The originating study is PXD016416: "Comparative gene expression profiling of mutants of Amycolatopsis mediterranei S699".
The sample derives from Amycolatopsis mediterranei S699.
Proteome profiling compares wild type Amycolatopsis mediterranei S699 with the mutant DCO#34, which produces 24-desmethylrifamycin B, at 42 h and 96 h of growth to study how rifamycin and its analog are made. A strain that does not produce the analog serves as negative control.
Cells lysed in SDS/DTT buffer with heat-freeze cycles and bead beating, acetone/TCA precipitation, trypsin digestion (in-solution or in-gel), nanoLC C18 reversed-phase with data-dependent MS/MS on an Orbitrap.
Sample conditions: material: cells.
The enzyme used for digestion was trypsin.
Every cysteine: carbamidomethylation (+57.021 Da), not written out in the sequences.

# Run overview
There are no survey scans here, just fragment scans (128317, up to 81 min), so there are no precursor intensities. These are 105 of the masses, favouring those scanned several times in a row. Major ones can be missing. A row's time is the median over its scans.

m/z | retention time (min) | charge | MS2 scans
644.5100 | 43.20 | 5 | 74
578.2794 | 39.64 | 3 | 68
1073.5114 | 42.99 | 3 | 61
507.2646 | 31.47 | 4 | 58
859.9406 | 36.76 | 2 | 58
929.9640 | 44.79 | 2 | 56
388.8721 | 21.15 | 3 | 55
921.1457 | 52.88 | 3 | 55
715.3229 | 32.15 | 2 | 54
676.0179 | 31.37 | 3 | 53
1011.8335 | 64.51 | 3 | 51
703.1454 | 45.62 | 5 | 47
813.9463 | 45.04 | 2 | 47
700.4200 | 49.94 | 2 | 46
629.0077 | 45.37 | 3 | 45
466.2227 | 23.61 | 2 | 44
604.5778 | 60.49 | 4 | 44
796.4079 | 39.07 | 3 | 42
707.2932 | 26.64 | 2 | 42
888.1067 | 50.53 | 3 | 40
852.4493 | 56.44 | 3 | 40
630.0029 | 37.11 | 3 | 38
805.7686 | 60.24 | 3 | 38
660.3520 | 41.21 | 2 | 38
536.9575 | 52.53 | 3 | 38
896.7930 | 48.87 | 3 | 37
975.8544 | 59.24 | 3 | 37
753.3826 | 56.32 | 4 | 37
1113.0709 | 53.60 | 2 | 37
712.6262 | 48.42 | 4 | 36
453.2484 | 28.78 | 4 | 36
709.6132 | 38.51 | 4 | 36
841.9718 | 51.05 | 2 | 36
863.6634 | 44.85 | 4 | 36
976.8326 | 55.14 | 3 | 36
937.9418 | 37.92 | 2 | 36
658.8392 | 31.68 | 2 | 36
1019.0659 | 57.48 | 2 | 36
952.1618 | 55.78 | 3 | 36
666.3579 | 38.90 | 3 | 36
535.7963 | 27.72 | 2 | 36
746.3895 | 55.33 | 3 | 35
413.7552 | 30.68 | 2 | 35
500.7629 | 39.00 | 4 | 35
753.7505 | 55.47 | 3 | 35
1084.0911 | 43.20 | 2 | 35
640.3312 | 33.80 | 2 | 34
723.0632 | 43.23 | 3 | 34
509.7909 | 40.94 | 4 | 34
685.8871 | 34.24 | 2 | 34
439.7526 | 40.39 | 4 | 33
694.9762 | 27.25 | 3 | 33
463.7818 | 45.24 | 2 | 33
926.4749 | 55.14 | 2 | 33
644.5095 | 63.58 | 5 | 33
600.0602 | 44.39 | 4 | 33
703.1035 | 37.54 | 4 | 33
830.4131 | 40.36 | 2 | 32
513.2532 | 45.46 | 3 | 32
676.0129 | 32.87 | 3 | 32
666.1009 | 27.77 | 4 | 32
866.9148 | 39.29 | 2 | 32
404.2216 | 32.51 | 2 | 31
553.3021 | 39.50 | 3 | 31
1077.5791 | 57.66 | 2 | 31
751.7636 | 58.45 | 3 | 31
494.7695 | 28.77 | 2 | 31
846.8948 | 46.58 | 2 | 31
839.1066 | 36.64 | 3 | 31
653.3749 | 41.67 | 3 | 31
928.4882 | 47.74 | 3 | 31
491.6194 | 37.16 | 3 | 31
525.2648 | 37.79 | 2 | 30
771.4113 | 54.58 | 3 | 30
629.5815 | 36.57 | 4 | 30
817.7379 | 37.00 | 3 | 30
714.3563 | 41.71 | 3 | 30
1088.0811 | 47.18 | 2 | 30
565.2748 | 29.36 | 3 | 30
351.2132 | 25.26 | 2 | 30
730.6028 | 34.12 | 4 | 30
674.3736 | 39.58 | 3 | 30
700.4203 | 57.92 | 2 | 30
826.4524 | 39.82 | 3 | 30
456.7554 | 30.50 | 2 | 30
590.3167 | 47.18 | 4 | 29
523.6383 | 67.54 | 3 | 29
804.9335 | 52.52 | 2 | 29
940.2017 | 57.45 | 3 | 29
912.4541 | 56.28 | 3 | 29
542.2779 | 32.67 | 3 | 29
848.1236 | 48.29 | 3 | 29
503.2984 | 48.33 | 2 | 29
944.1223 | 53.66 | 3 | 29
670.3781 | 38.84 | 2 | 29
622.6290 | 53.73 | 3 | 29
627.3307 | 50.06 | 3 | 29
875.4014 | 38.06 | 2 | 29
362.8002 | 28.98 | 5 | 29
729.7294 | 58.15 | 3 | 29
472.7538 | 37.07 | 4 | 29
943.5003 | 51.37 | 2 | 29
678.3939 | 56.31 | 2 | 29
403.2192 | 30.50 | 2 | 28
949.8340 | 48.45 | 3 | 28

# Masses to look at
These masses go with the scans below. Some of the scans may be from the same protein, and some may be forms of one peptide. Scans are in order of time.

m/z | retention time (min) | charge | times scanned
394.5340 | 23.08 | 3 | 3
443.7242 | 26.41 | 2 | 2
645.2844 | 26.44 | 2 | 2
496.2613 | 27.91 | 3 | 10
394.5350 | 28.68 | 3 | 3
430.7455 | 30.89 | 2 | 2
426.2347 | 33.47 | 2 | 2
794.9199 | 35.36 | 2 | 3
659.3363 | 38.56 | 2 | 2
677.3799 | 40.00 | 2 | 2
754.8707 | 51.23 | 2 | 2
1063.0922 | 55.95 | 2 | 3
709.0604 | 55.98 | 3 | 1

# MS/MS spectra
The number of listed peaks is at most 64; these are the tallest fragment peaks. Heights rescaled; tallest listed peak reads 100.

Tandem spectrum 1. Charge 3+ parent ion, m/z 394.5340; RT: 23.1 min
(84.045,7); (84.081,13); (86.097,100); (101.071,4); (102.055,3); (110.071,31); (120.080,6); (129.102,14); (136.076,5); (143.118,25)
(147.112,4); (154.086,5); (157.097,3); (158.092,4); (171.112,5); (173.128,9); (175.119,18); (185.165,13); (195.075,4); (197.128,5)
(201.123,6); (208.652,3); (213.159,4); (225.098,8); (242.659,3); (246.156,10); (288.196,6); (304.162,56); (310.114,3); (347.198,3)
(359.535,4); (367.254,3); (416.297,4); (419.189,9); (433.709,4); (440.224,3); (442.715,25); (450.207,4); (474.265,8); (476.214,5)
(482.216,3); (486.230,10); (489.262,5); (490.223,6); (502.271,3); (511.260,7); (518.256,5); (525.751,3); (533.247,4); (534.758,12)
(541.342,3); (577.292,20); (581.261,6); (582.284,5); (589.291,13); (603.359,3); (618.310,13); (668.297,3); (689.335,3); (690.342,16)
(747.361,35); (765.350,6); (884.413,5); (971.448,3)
Top hit: IPSHGATVDER
How sure: 99%
Fragment ions: 175.119 = y1 +R, 304.162 = y2 +E, 419.189 = y3 +D, 518.256 = y4 +V, 690.342 = y6 +AT, 747.361 = y7 +G, 884.413 = y8 +H, 442.715 = y8^2, 971.448 = y9 +S, 486.230 = y9^2, 534.758 = y10^2 +P, 158.092 = y1-NH3, 433.709 = y8-H2O^2, 525.751 = y10-H2O^2, 173.128 = int(TV-CO), 201.123 = int(TV), 225.098 = int(SH), 450.207 = int(PSHGA), 84.045 = E-H2O immonium, 86.097 = L/I immonium, 102.055 = E immonium, 110.071 = H immonium

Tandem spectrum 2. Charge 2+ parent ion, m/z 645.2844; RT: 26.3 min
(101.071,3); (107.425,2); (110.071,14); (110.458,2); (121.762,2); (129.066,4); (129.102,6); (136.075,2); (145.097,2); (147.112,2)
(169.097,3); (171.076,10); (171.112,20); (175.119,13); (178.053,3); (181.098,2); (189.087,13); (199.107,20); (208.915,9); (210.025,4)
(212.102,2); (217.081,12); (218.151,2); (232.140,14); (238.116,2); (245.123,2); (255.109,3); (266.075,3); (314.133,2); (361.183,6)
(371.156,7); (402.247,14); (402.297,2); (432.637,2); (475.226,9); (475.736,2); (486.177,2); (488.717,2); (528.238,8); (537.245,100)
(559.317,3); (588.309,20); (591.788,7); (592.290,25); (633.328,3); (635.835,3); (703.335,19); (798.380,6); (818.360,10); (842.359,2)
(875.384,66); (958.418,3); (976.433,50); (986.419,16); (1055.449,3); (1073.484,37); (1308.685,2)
Top hit: TDPTGDDLNEGR
How sure: 99%
Fragment ions: 175.119 = y1 +R, 232.140 = y2 +G, 361.183 = y3 +E, 475.226 = y4 +N, 588.309 = y5 +L, 703.335 = y6 +D, 818.360 = y7 +D, 875.384 = y8 +G, 976.433 = y9 +T, 488.717 = y9^2, 1073.484 = y10 +P, 537.245 = y10^2, 217.081 = b2 +TD, 314.133 = b3 +P, 958.418 = y9-H2O, 528.238 = y10-H2O^2, 189.087 = a2, 171.112 = int(PT-CO), 181.098 = int(PT-H2O), 199.107 = int(PT), 371.156 = int(DPTG)

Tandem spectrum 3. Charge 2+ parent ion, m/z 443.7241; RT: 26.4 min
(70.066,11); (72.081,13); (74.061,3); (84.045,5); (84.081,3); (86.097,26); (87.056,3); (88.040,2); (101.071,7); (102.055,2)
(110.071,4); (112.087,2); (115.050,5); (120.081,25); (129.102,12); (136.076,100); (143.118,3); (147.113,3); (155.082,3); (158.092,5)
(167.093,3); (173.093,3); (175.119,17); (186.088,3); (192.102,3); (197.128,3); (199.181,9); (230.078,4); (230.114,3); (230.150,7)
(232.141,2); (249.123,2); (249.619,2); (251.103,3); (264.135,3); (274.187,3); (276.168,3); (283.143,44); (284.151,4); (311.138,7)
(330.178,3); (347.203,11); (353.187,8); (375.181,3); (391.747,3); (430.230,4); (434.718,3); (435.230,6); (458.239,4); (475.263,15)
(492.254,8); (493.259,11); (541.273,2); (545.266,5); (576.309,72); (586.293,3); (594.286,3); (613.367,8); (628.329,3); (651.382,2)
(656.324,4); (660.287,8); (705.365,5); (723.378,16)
Top hit: YFTQATR
How sure: 99%
Fragment ions: 175.119 = y1 +R, 276.168 = y2 +T, 347.203 = y3 +A, 475.263 = y4 +Q, 576.309 = y5 +T, 723.378 = y6 +F, 311.138 = b2 +YF, 158.092 = y1-NH3, 330.178 = y3-NH3, 458.239 = y4-NH3, 705.365 = y6-H2O, 353.187 = y6-H2O^2, 283.143 = a2, 434.718 = parent-H2O^2, 155.082 = int(AT-H2O), 173.093 = int(AT), 230.114 = int(TQ), 249.123 = int(FT), 74.061 = T immonium, 84.045 = Q-NH3 immonium, 101.071 = Q immonium, 112.087 = R-NH3 immonium, 120.081 = F immonium, 136.076 = Y immonium

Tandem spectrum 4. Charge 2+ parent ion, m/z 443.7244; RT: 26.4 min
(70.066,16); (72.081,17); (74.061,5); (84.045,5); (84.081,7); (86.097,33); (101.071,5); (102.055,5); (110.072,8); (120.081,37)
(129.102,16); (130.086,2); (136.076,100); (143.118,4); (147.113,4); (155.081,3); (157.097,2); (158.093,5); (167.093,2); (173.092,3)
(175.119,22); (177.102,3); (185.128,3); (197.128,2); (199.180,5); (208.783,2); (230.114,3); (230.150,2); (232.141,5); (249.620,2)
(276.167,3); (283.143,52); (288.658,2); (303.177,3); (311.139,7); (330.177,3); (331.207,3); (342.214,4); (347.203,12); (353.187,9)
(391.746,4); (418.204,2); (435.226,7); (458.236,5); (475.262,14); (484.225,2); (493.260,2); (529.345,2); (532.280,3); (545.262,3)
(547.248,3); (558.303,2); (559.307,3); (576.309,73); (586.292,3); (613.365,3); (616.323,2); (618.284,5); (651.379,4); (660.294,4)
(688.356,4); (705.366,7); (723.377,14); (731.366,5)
The same precursor as scan 3 and at about the same time. The peaks in common include that scan's b2, y1, y2, y3, y4, y5 and y6.
Top hit: YFTQATR
How sure: 99%
Fragment ions: 175.119 = y1 +R, 276.167 = y2 +T, 347.203 = y3 +A, 475.262 = y4 +Q, 576.309 = y5 +T, 288.658 = y5^2, 723.377 = y6 +F, 311.139 = b2 +YF, 158.093 = y1-NH3, 330.177 = y3-NH3, 458.236 = y4-NH3, 558.303 = y5-H2O, 705.366 = y6-H2O, 353.187 = y6-H2O^2, 283.143 = a2, 155.081 = int(AT-H2O), 173.092 = int(AT), 230.114 = int(TQ), 74.061 = T immonium, 84.045 = Q-NH3 immonium, 101.071 = Q immonium, 120.081 = F immonium, 136.076 = Y immonium

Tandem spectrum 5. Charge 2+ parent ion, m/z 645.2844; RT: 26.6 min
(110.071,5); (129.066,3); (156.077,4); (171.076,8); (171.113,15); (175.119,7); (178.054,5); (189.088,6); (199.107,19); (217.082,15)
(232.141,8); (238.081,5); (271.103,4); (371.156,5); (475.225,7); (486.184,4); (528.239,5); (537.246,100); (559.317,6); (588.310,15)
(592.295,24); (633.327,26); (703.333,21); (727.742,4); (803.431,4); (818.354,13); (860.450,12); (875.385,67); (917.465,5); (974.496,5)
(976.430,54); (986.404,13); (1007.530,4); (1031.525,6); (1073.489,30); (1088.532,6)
The same precursor as scan 2 and at about the same time. The peaks in common include scan 2's y2, y4, y5, y6, y8, y9, y10 and y10^2.
Top hit: TDPTGDDLNEGR
How sure: 99%
Fragment ions: 175.119 = y1 +R, 232.141 = y2 +G, 475.225 = y4 +NE, 588.310 = y5 +L, 703.333 = y6 +D, 875.385 = y8 +GD, 976.430 = y9 +T, 1073.489 = y10 +P, 537.246 = y10^2, 217.082 = b2 +TD, 528.239 = y10-H2O^2, 189.088 = a2, 171.113 = int(PT-CO), 199.107 = int(PT), 371.156 = int(DPTG), 486.184 = int(PTGDD)

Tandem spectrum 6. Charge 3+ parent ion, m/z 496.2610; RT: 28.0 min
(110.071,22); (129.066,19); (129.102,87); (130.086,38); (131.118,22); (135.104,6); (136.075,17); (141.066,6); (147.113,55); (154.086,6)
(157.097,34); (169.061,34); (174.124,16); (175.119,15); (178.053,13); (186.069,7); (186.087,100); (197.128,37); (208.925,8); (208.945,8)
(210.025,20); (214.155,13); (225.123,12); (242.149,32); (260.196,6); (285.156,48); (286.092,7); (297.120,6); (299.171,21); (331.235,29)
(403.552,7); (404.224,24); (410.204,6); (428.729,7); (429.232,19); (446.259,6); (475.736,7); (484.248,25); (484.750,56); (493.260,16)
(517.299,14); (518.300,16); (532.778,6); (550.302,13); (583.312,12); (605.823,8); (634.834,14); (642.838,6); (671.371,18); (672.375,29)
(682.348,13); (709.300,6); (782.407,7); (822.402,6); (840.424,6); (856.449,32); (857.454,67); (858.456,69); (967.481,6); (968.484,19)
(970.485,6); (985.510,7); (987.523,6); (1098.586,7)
Top hit: no confident match

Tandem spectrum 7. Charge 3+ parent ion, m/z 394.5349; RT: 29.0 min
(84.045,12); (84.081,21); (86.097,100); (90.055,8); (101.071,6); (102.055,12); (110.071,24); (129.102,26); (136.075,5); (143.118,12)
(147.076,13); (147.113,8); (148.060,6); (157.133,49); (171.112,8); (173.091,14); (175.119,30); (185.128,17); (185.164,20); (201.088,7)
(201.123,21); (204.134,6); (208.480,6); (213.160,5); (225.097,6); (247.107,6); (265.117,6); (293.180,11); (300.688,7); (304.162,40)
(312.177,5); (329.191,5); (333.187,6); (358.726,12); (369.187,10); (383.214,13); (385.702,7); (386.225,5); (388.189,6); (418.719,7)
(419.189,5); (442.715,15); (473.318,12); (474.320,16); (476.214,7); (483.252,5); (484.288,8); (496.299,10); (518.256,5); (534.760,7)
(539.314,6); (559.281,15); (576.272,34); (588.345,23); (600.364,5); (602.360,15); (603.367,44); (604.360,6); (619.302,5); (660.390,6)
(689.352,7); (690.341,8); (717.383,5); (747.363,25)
Same precursor as scan 1, but 6 min later. Recurring here: that scan's y1, y2, y3, y4, y6, y7, y8^2 and y10^2.
Top hit: IPSHGATVDER
How sure: 99%
Fragment ions: 175.119 = y1 +R, 304.162 = y2 +E, 419.189 = y3 +D, 518.256 = y4 +V, 619.302 = y5 +T, 690.341 = y6 +A, 747.363 = y7 +G, 442.715 = y8^2 +H, 534.760 = y10^2 +PS, 84.045 = E-H2O immonium, 86.097 = L/I immonium, 102.055 = E immonium, 110.071 = H immonium

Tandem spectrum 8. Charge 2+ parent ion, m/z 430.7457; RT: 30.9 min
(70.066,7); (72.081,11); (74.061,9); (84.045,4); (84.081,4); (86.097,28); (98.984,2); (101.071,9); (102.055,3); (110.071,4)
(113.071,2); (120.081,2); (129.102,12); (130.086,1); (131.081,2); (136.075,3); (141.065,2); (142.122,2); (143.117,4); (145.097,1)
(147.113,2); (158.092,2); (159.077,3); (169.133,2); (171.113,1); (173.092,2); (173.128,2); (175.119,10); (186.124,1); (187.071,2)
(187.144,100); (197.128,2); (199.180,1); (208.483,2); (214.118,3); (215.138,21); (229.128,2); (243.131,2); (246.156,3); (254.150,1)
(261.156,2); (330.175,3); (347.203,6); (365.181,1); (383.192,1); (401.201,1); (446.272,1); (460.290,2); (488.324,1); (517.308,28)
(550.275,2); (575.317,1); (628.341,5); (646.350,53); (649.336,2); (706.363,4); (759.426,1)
Top hit: TLEGLTAR
How sure: 99%
Fragment ions: 175.119 = y1 +R, 246.156 = y2 +A, 347.203 = y3 +T, 460.290 = y4 +L, 517.308 = y5 +G, 646.350 = y6 +E, 759.426 = y7 +L, 215.138 = b2 +TL, 401.201 = b4 +EG, 158.092 = y1-NH3, 229.128 = y2-NH3, 330.175 = y3-NH3, 628.341 = y6-H2O, 197.128 = b2-H2O, 383.192 = b4-H2O, 74.061 = a1, 187.144 = a2, 143.117 = int(GL-CO), 145.097 = int(TA-CO), 159.077 = int(EG-CO), 171.113 = int(GL), 173.092 = int(TA), 187.071 = int(EG), 243.131 = int(LE), 84.045 = E-H2O immonium, 86.097 = L/I immonium, 102.055 = E immonium

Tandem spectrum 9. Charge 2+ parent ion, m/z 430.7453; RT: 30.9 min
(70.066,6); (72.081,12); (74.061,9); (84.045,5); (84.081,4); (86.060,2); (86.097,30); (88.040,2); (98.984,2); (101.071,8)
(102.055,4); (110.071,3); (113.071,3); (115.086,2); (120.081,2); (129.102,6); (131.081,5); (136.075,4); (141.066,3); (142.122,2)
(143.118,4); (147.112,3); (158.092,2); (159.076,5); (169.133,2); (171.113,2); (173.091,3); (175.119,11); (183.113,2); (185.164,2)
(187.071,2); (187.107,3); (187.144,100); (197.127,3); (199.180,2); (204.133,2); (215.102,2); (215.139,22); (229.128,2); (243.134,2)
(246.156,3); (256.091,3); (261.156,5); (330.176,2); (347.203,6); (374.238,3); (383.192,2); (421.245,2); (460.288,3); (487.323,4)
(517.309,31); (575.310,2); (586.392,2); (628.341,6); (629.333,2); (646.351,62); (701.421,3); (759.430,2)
Same precursor as scan 8 and at about the same time. Recurring here: scan 8's b2, y1, y2, y3, y4, y5, y6 and y7.
Top hit: TLEGLTAR
How sure: 99%
Fragment ions: 175.119 = y1 +R, 246.156 = y2 +A, 347.203 = y3 +T, 460.288 = y4 +L, 517.309 = y5 +G, 646.351 = y6 +E, 759.430 = y7 +L, 215.139 = b2 +TL, 158.092 = y1-NH3, 229.128 = y2-NH3, 330.176 = y3-NH3, 628.341 = y6-H2O, 197.127 = b2-H2O, 383.192 = b4-H2O, 74.061 = a1, 187.144 = a2, 143.118 = int(GL-CO), 171.113 = int(GL), 173.091 = int(TA), 187.071 = int(EG), 243.134 = int(LE), 84.045 = E-H2O immonium, 86.097 = L/I immonium, 102.055 = E immonium
Probably co-isolated: GTDVLIGGK/2 at m/z 430.25, with 147.112 = y1, 159.076 = b2, 204.133 = y2, 261.156 = y3, 374.238 = y4, 487.323 = y5, 586.392 = y6, 701.421 = y7

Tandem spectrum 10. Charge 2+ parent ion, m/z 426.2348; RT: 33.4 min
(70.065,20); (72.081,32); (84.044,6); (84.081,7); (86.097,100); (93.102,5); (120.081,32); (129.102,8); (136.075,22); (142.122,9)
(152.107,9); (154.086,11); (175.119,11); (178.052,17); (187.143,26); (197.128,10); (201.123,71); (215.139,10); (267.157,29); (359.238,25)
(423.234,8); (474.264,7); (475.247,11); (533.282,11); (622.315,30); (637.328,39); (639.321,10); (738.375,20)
Top hit: LTYDLAR
How sure: 99%
Fragment ions: 175.119 = y1 +R, 359.238 = y3 +LA, 474.264 = y4 +D, 637.328 = y5 +Y, 738.375 = y6 +T, 215.139 = b2 +LT, 197.128 = b2-H2O, 187.143 = a2, 86.097 = L/I immonium, 136.075 = Y immonium

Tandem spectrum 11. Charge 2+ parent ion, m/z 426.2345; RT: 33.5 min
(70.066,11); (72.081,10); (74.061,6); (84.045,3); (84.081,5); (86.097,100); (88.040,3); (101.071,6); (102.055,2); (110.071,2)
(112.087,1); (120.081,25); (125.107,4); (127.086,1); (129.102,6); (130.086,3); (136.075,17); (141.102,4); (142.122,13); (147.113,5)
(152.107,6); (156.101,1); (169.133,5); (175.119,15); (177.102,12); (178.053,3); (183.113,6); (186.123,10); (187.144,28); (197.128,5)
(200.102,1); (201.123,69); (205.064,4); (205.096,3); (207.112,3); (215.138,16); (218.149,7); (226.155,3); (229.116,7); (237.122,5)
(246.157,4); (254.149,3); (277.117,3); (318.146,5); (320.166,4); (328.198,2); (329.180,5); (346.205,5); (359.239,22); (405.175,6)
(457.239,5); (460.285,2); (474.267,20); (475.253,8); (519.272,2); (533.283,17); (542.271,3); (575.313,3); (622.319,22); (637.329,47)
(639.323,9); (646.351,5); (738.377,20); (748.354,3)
The same precursor as scan 10 and at about the same time. Shared peaks include scan 10's b2, y1, y3, y4, y5 and y6.
Top hit: LTYDLAR
How sure: 99%
Fragment ions: 175.119 = y1 +R, 246.157 = y2 +A, 359.239 = y3 +L, 474.267 = y4 +D, 637.329 = y5 +Y, 738.377 = y6 +T, 215.138 = b2 +LT, 457.239 = y4-NH3, 197.128 = b2-H2O, 187.144 = a2, 201.123 = int(DL-CO), 229.116 = int(DL), 74.061 = T immonium, 86.097 = L/I immonium, 88.040 = D immonium, 112.087 = R-NH3 immonium, 136.075 = Y immonium

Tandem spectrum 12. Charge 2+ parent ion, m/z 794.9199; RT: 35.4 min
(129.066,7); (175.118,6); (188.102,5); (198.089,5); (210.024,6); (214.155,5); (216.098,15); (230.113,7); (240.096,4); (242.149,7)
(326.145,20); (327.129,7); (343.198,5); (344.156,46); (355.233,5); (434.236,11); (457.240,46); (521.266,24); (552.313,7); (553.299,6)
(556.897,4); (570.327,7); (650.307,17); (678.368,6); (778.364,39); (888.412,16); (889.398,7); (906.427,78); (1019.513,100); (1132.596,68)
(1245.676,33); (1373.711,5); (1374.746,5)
Top hit: NTQLLLQQESGTTR
How sure: 99%
Fragment ions: 175.118 = y1 +R, 434.236 = y4 +GTT, 521.266 = y5 +S, 650.307 = y6 +E, 778.364 = y7 +Q, 906.427 = y8 +Q, 1019.513 = y9 +L, 1132.596 = y10 +L, 1245.676 = y11 +L, 216.098 = b2 +NT, 344.156 = b3 +Q, 457.240 = b4 +L, 570.327 = b5 +L, 888.412 = y8-H2O, 889.398 = y8-NH3, 678.368 = y12-H2O^2, 198.089 = b2-H2O, 326.145 = b3-H2O, 327.129 = b3-NH3, 552.313 = b5-H2O, 553.299 = b5-NH3, 188.102 = a2, 214.155 = int(QL-CO), 230.113 = int(TQ), 242.149 = int(QL), 343.198 = int(TQL), 355.233 = int(QLL)

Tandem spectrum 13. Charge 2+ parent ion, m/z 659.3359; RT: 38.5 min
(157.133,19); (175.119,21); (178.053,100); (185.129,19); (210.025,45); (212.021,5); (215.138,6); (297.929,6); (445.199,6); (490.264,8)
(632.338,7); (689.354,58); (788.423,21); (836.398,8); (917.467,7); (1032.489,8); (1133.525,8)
Top hit: ALTDEVGAAVTDR
How sure: 99%
Fragment ions: 175.119 = y1 +R, 490.264 = y4 +VTD, 632.338 = y6 +AA, 689.354 = y7 +G, 788.423 = y8 +V, 917.467 = y9 +E, 1032.489 = y10 +D, 1133.525 = y11 +T, 185.129 = b2 +AL, 157.133 = a2, 215.138 = int(LT)

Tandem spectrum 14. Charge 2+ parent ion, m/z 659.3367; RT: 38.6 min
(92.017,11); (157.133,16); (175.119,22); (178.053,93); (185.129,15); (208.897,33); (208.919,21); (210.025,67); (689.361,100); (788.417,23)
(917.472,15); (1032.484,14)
Same precursor as scan 13 and at about the same time. Recurring here: that scan's b2, y1, y7, y8, y9 and y10.
Top hit: ALTDEVGAAVTDR
How sure: 99%
Fragment ions: 175.119 = y1 +R, 689.361 = y7, 788.417 = y8 +V, 917.472 = y9 +E, 1032.484 = y10 +D, 185.129 = b2 +AL, 157.133 = a2

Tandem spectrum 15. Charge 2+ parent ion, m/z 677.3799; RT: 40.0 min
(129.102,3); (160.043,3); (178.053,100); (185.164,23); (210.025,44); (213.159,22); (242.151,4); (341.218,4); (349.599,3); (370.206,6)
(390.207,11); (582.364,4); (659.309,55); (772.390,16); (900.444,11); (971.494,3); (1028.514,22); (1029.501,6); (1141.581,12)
Top hit: VLLGAQLPGDSGAR
How sure: 99%
Fragment ions: 390.207 = y4, 659.309 = y7 +PGD, 772.390 = y8 +L, 900.444 = y9 +Q, 971.494 = y10 +A, 1028.514 = y11 +G, 1141.581 = y12 +L, 213.159 = b2 +VL, 582.364 = b6, 185.164 = a2, 242.151 = int(QL), 370.206 = int(LGAQ)

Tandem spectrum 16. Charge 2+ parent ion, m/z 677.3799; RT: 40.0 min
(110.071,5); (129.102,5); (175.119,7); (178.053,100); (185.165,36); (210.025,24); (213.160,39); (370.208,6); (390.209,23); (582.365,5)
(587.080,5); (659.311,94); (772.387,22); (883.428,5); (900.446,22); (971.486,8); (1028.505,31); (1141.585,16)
The same precursor as scan 15 and at about the same time. The peaks in common include scan 15's b6, y4, y7, y8, y9, y10, y11 and y12.
Top hit: VLLGAQLPGDSGAR
How sure: 99%
Fragment ions: 175.119 = y1 +R, 390.209 = y4 +SGA, 659.311 = y7 +PGD, 772.387 = y8 +L, 900.446 = y9 +Q, 971.486 = y10 +A, 1028.505 = y11 +G, 1141.585 = y12 +L, 213.160 = b2 +VL, 582.365 = b6, 883.428 = y9-NH3, 185.165 = a2, 370.208 = int(LGAQ)

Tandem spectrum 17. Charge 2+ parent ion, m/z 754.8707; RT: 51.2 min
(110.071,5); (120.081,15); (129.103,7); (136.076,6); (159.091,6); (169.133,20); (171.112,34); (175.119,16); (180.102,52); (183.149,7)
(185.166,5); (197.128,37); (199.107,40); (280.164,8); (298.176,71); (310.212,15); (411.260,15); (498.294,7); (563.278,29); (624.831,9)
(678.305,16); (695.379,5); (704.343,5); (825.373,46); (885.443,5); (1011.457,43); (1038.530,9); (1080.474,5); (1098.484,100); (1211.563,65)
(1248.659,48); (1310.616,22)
Top hit: TPVLSWFDTETGR
How sure: 99%
Fragment ions: 175.119 = y1 +R, 563.278 = y5, 678.305 = y6 +D, 825.373 = y7 +F, 1011.457 = y8 +W, 1098.484 = y9 +S, 1211.563 = y10 +L, 704.343 = y12^2 +PV, 199.107 = b2 +TP, 298.176 = b3 +V, 411.260 = b4 +L, 498.294 = b5 +S, 1080.474 = y9-H2O, 280.164 = b3-H2O, 171.112 = a2, 169.133 = int(PV-CO), 197.128 = int(PV), 310.212 = int(PVL), 120.081 = F immonium, 159.091 = W immonium

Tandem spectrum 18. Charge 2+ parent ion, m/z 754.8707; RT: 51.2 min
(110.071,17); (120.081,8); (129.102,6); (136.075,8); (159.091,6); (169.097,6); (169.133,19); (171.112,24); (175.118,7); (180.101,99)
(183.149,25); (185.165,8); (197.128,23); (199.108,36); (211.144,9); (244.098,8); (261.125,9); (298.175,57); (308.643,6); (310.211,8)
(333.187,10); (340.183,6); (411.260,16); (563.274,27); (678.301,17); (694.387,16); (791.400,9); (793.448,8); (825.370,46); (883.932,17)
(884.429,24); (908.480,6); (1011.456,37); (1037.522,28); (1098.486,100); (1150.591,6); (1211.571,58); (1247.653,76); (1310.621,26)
Same precursor as scan 17 and at about the same time. Recurring here: scan 17's b4, y1, y5, y6, y7, y8, y9 and y10.
Top hit: TPVLSWFDTETGR
How sure: 99%
Fragment ions: 175.118 = y1 +R, 333.187 = y3 +TG, 563.274 = y5 +TE, 678.301 = y6 +D, 825.370 = y7 +F, 1011.456 = y8 +W, 1098.486 = y9 +S, 1211.571 = y10 +L, 1310.621 = y11 +V, 199.108 = b2 +TP, 298.175 = b3 +V, 411.260 = b4 +L, 171.112 = a2, 169.133 = int(PV-CO), 197.128 = int(PV), 310.211 = int(PVL), 120.081 = F immonium, 159.091 = W immonium

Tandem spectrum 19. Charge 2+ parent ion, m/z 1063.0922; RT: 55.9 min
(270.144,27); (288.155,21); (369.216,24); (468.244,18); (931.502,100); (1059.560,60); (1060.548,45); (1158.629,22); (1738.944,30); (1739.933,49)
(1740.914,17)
Top hit: SVTVPLEQLVGAPGVDFLQR
How sure: 90%
Fragment ions: 931.502 = y8, 1059.560 = y10 +GA, 1158.629 = y11 +V, 1738.944 = y16, 288.155 = b3 +SVT, 270.144 = b3-H2O, 369.216 = b4-H2O, 468.244 = int(PLEQ), 1739.933 = y16 M+1

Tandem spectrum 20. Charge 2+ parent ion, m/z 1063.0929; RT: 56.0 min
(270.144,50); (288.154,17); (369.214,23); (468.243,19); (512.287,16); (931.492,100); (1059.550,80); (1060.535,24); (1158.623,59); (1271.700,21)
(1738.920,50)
The same precursor as scan 19 and at about the same time. Shared peaks include that scan's b3, y8, y10, y11 and y16.
Top hit: SVTVPLEQLVGAPGVDFLQR
How sure: 90%
Fragment ions: 931.492 = y8, 1059.550 = y10 +GA, 1158.623 = y11 +V, 1271.700 = y12 +L, 1738.920 = y16, 288.154 = b3 +SVT, 270.144 = b3-H2O, 369.214 = b4-H2O, 468.243 = int(PLEQ)

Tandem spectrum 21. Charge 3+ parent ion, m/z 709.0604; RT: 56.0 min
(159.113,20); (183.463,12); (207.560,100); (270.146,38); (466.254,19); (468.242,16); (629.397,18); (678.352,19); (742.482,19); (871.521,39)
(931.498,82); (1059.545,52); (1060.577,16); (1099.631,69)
Top hit: SVTVPLEQLVGAPGVDFLQR
How sure: 60%
Next best: another sequence or form (40%)
Fragment ions: 678.352 = y5, 931.498 = y8 +PGV, 466.254 = y8^2, 1059.545 = y10 +GA, 270.146 = b3-H2O, 159.113 = a2, 468.242 = int(PLEQ)

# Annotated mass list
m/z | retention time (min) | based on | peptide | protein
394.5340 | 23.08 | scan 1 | IPSHGATVDER | ESX secretion-associated protein EspG (A0A9R0P6Y1)
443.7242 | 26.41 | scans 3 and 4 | YFTQATR | ESX secretion-associated protein EspG (A0A9R0P6Y1)
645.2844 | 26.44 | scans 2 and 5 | TDPTGDDLNEGR | Citrate lyase subunit beta (A0A9R0U515)
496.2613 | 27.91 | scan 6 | unknown | -
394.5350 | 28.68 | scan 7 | IPSHGATVDER | ESX secretion-associated protein EspG (A0A9R0P6Y1)
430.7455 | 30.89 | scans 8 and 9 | TLEGLTAR | ESX secretion-associated protein EspG (A0A9R0P6Y1)
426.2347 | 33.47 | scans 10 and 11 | LTYDLAR | methylmalonyl-CoA mutase (A0A9R0NRR2)
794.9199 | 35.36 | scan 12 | NTQLLLQQESGTTR | methylmalonyl-CoA mutase (A0A9R0NRR2)
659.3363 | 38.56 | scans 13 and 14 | ALTDEVGAAVTDR | Amino acid adenylation and esterase domain-containing protein (A0A9R0UBJ5)
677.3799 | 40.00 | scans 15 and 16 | VLLGAQLPGDSGAR | Amino acid adenylation and esterase domain-containing protein (A0A9R0UBJ5)
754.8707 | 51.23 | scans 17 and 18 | TPVLSWFDTETGR | ESX secretion-associated protein EspG (A0A9R0P6Y1)
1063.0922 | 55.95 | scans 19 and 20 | SVTVPLEQLVGAPGVDFLQR | ESX secretion-associated protein EspG (A0A9R0P6Y1)
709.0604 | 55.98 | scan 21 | SVTVPLEQLVGAPGVDFLQR (uncertain) | ESX secretion-associated protein EspG (A0A9R0P6Y1), if the peptide is right

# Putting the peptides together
- Scans 1, 3, 4, 7, 8, 9, 17, 18, 19 and 20: 5 peptides of ESX secretion-associated protein EspG (RAM_44895, A0A9R0P6Y1). These scans cover residues 30-40, 47-54, 143-162 and 207-226 of its 261 residues. Scan 21 may belong here too.
- Scans 10, 11 and 12: 2 peptides of methylmalonyl-CoA mutase (RAM_04660, A0A9R0NRR2). These scans cover residues 386-399 and 413-419 of its 722 residues.
- Scans 13, 14, 15 and 16: 2 peptides of Amino acid adenylation and esterase domain-containing protein (RAM_32015, A0A9R0UBJ5). These scans cover residues 283-295 and 876-889 of its 1011 residues.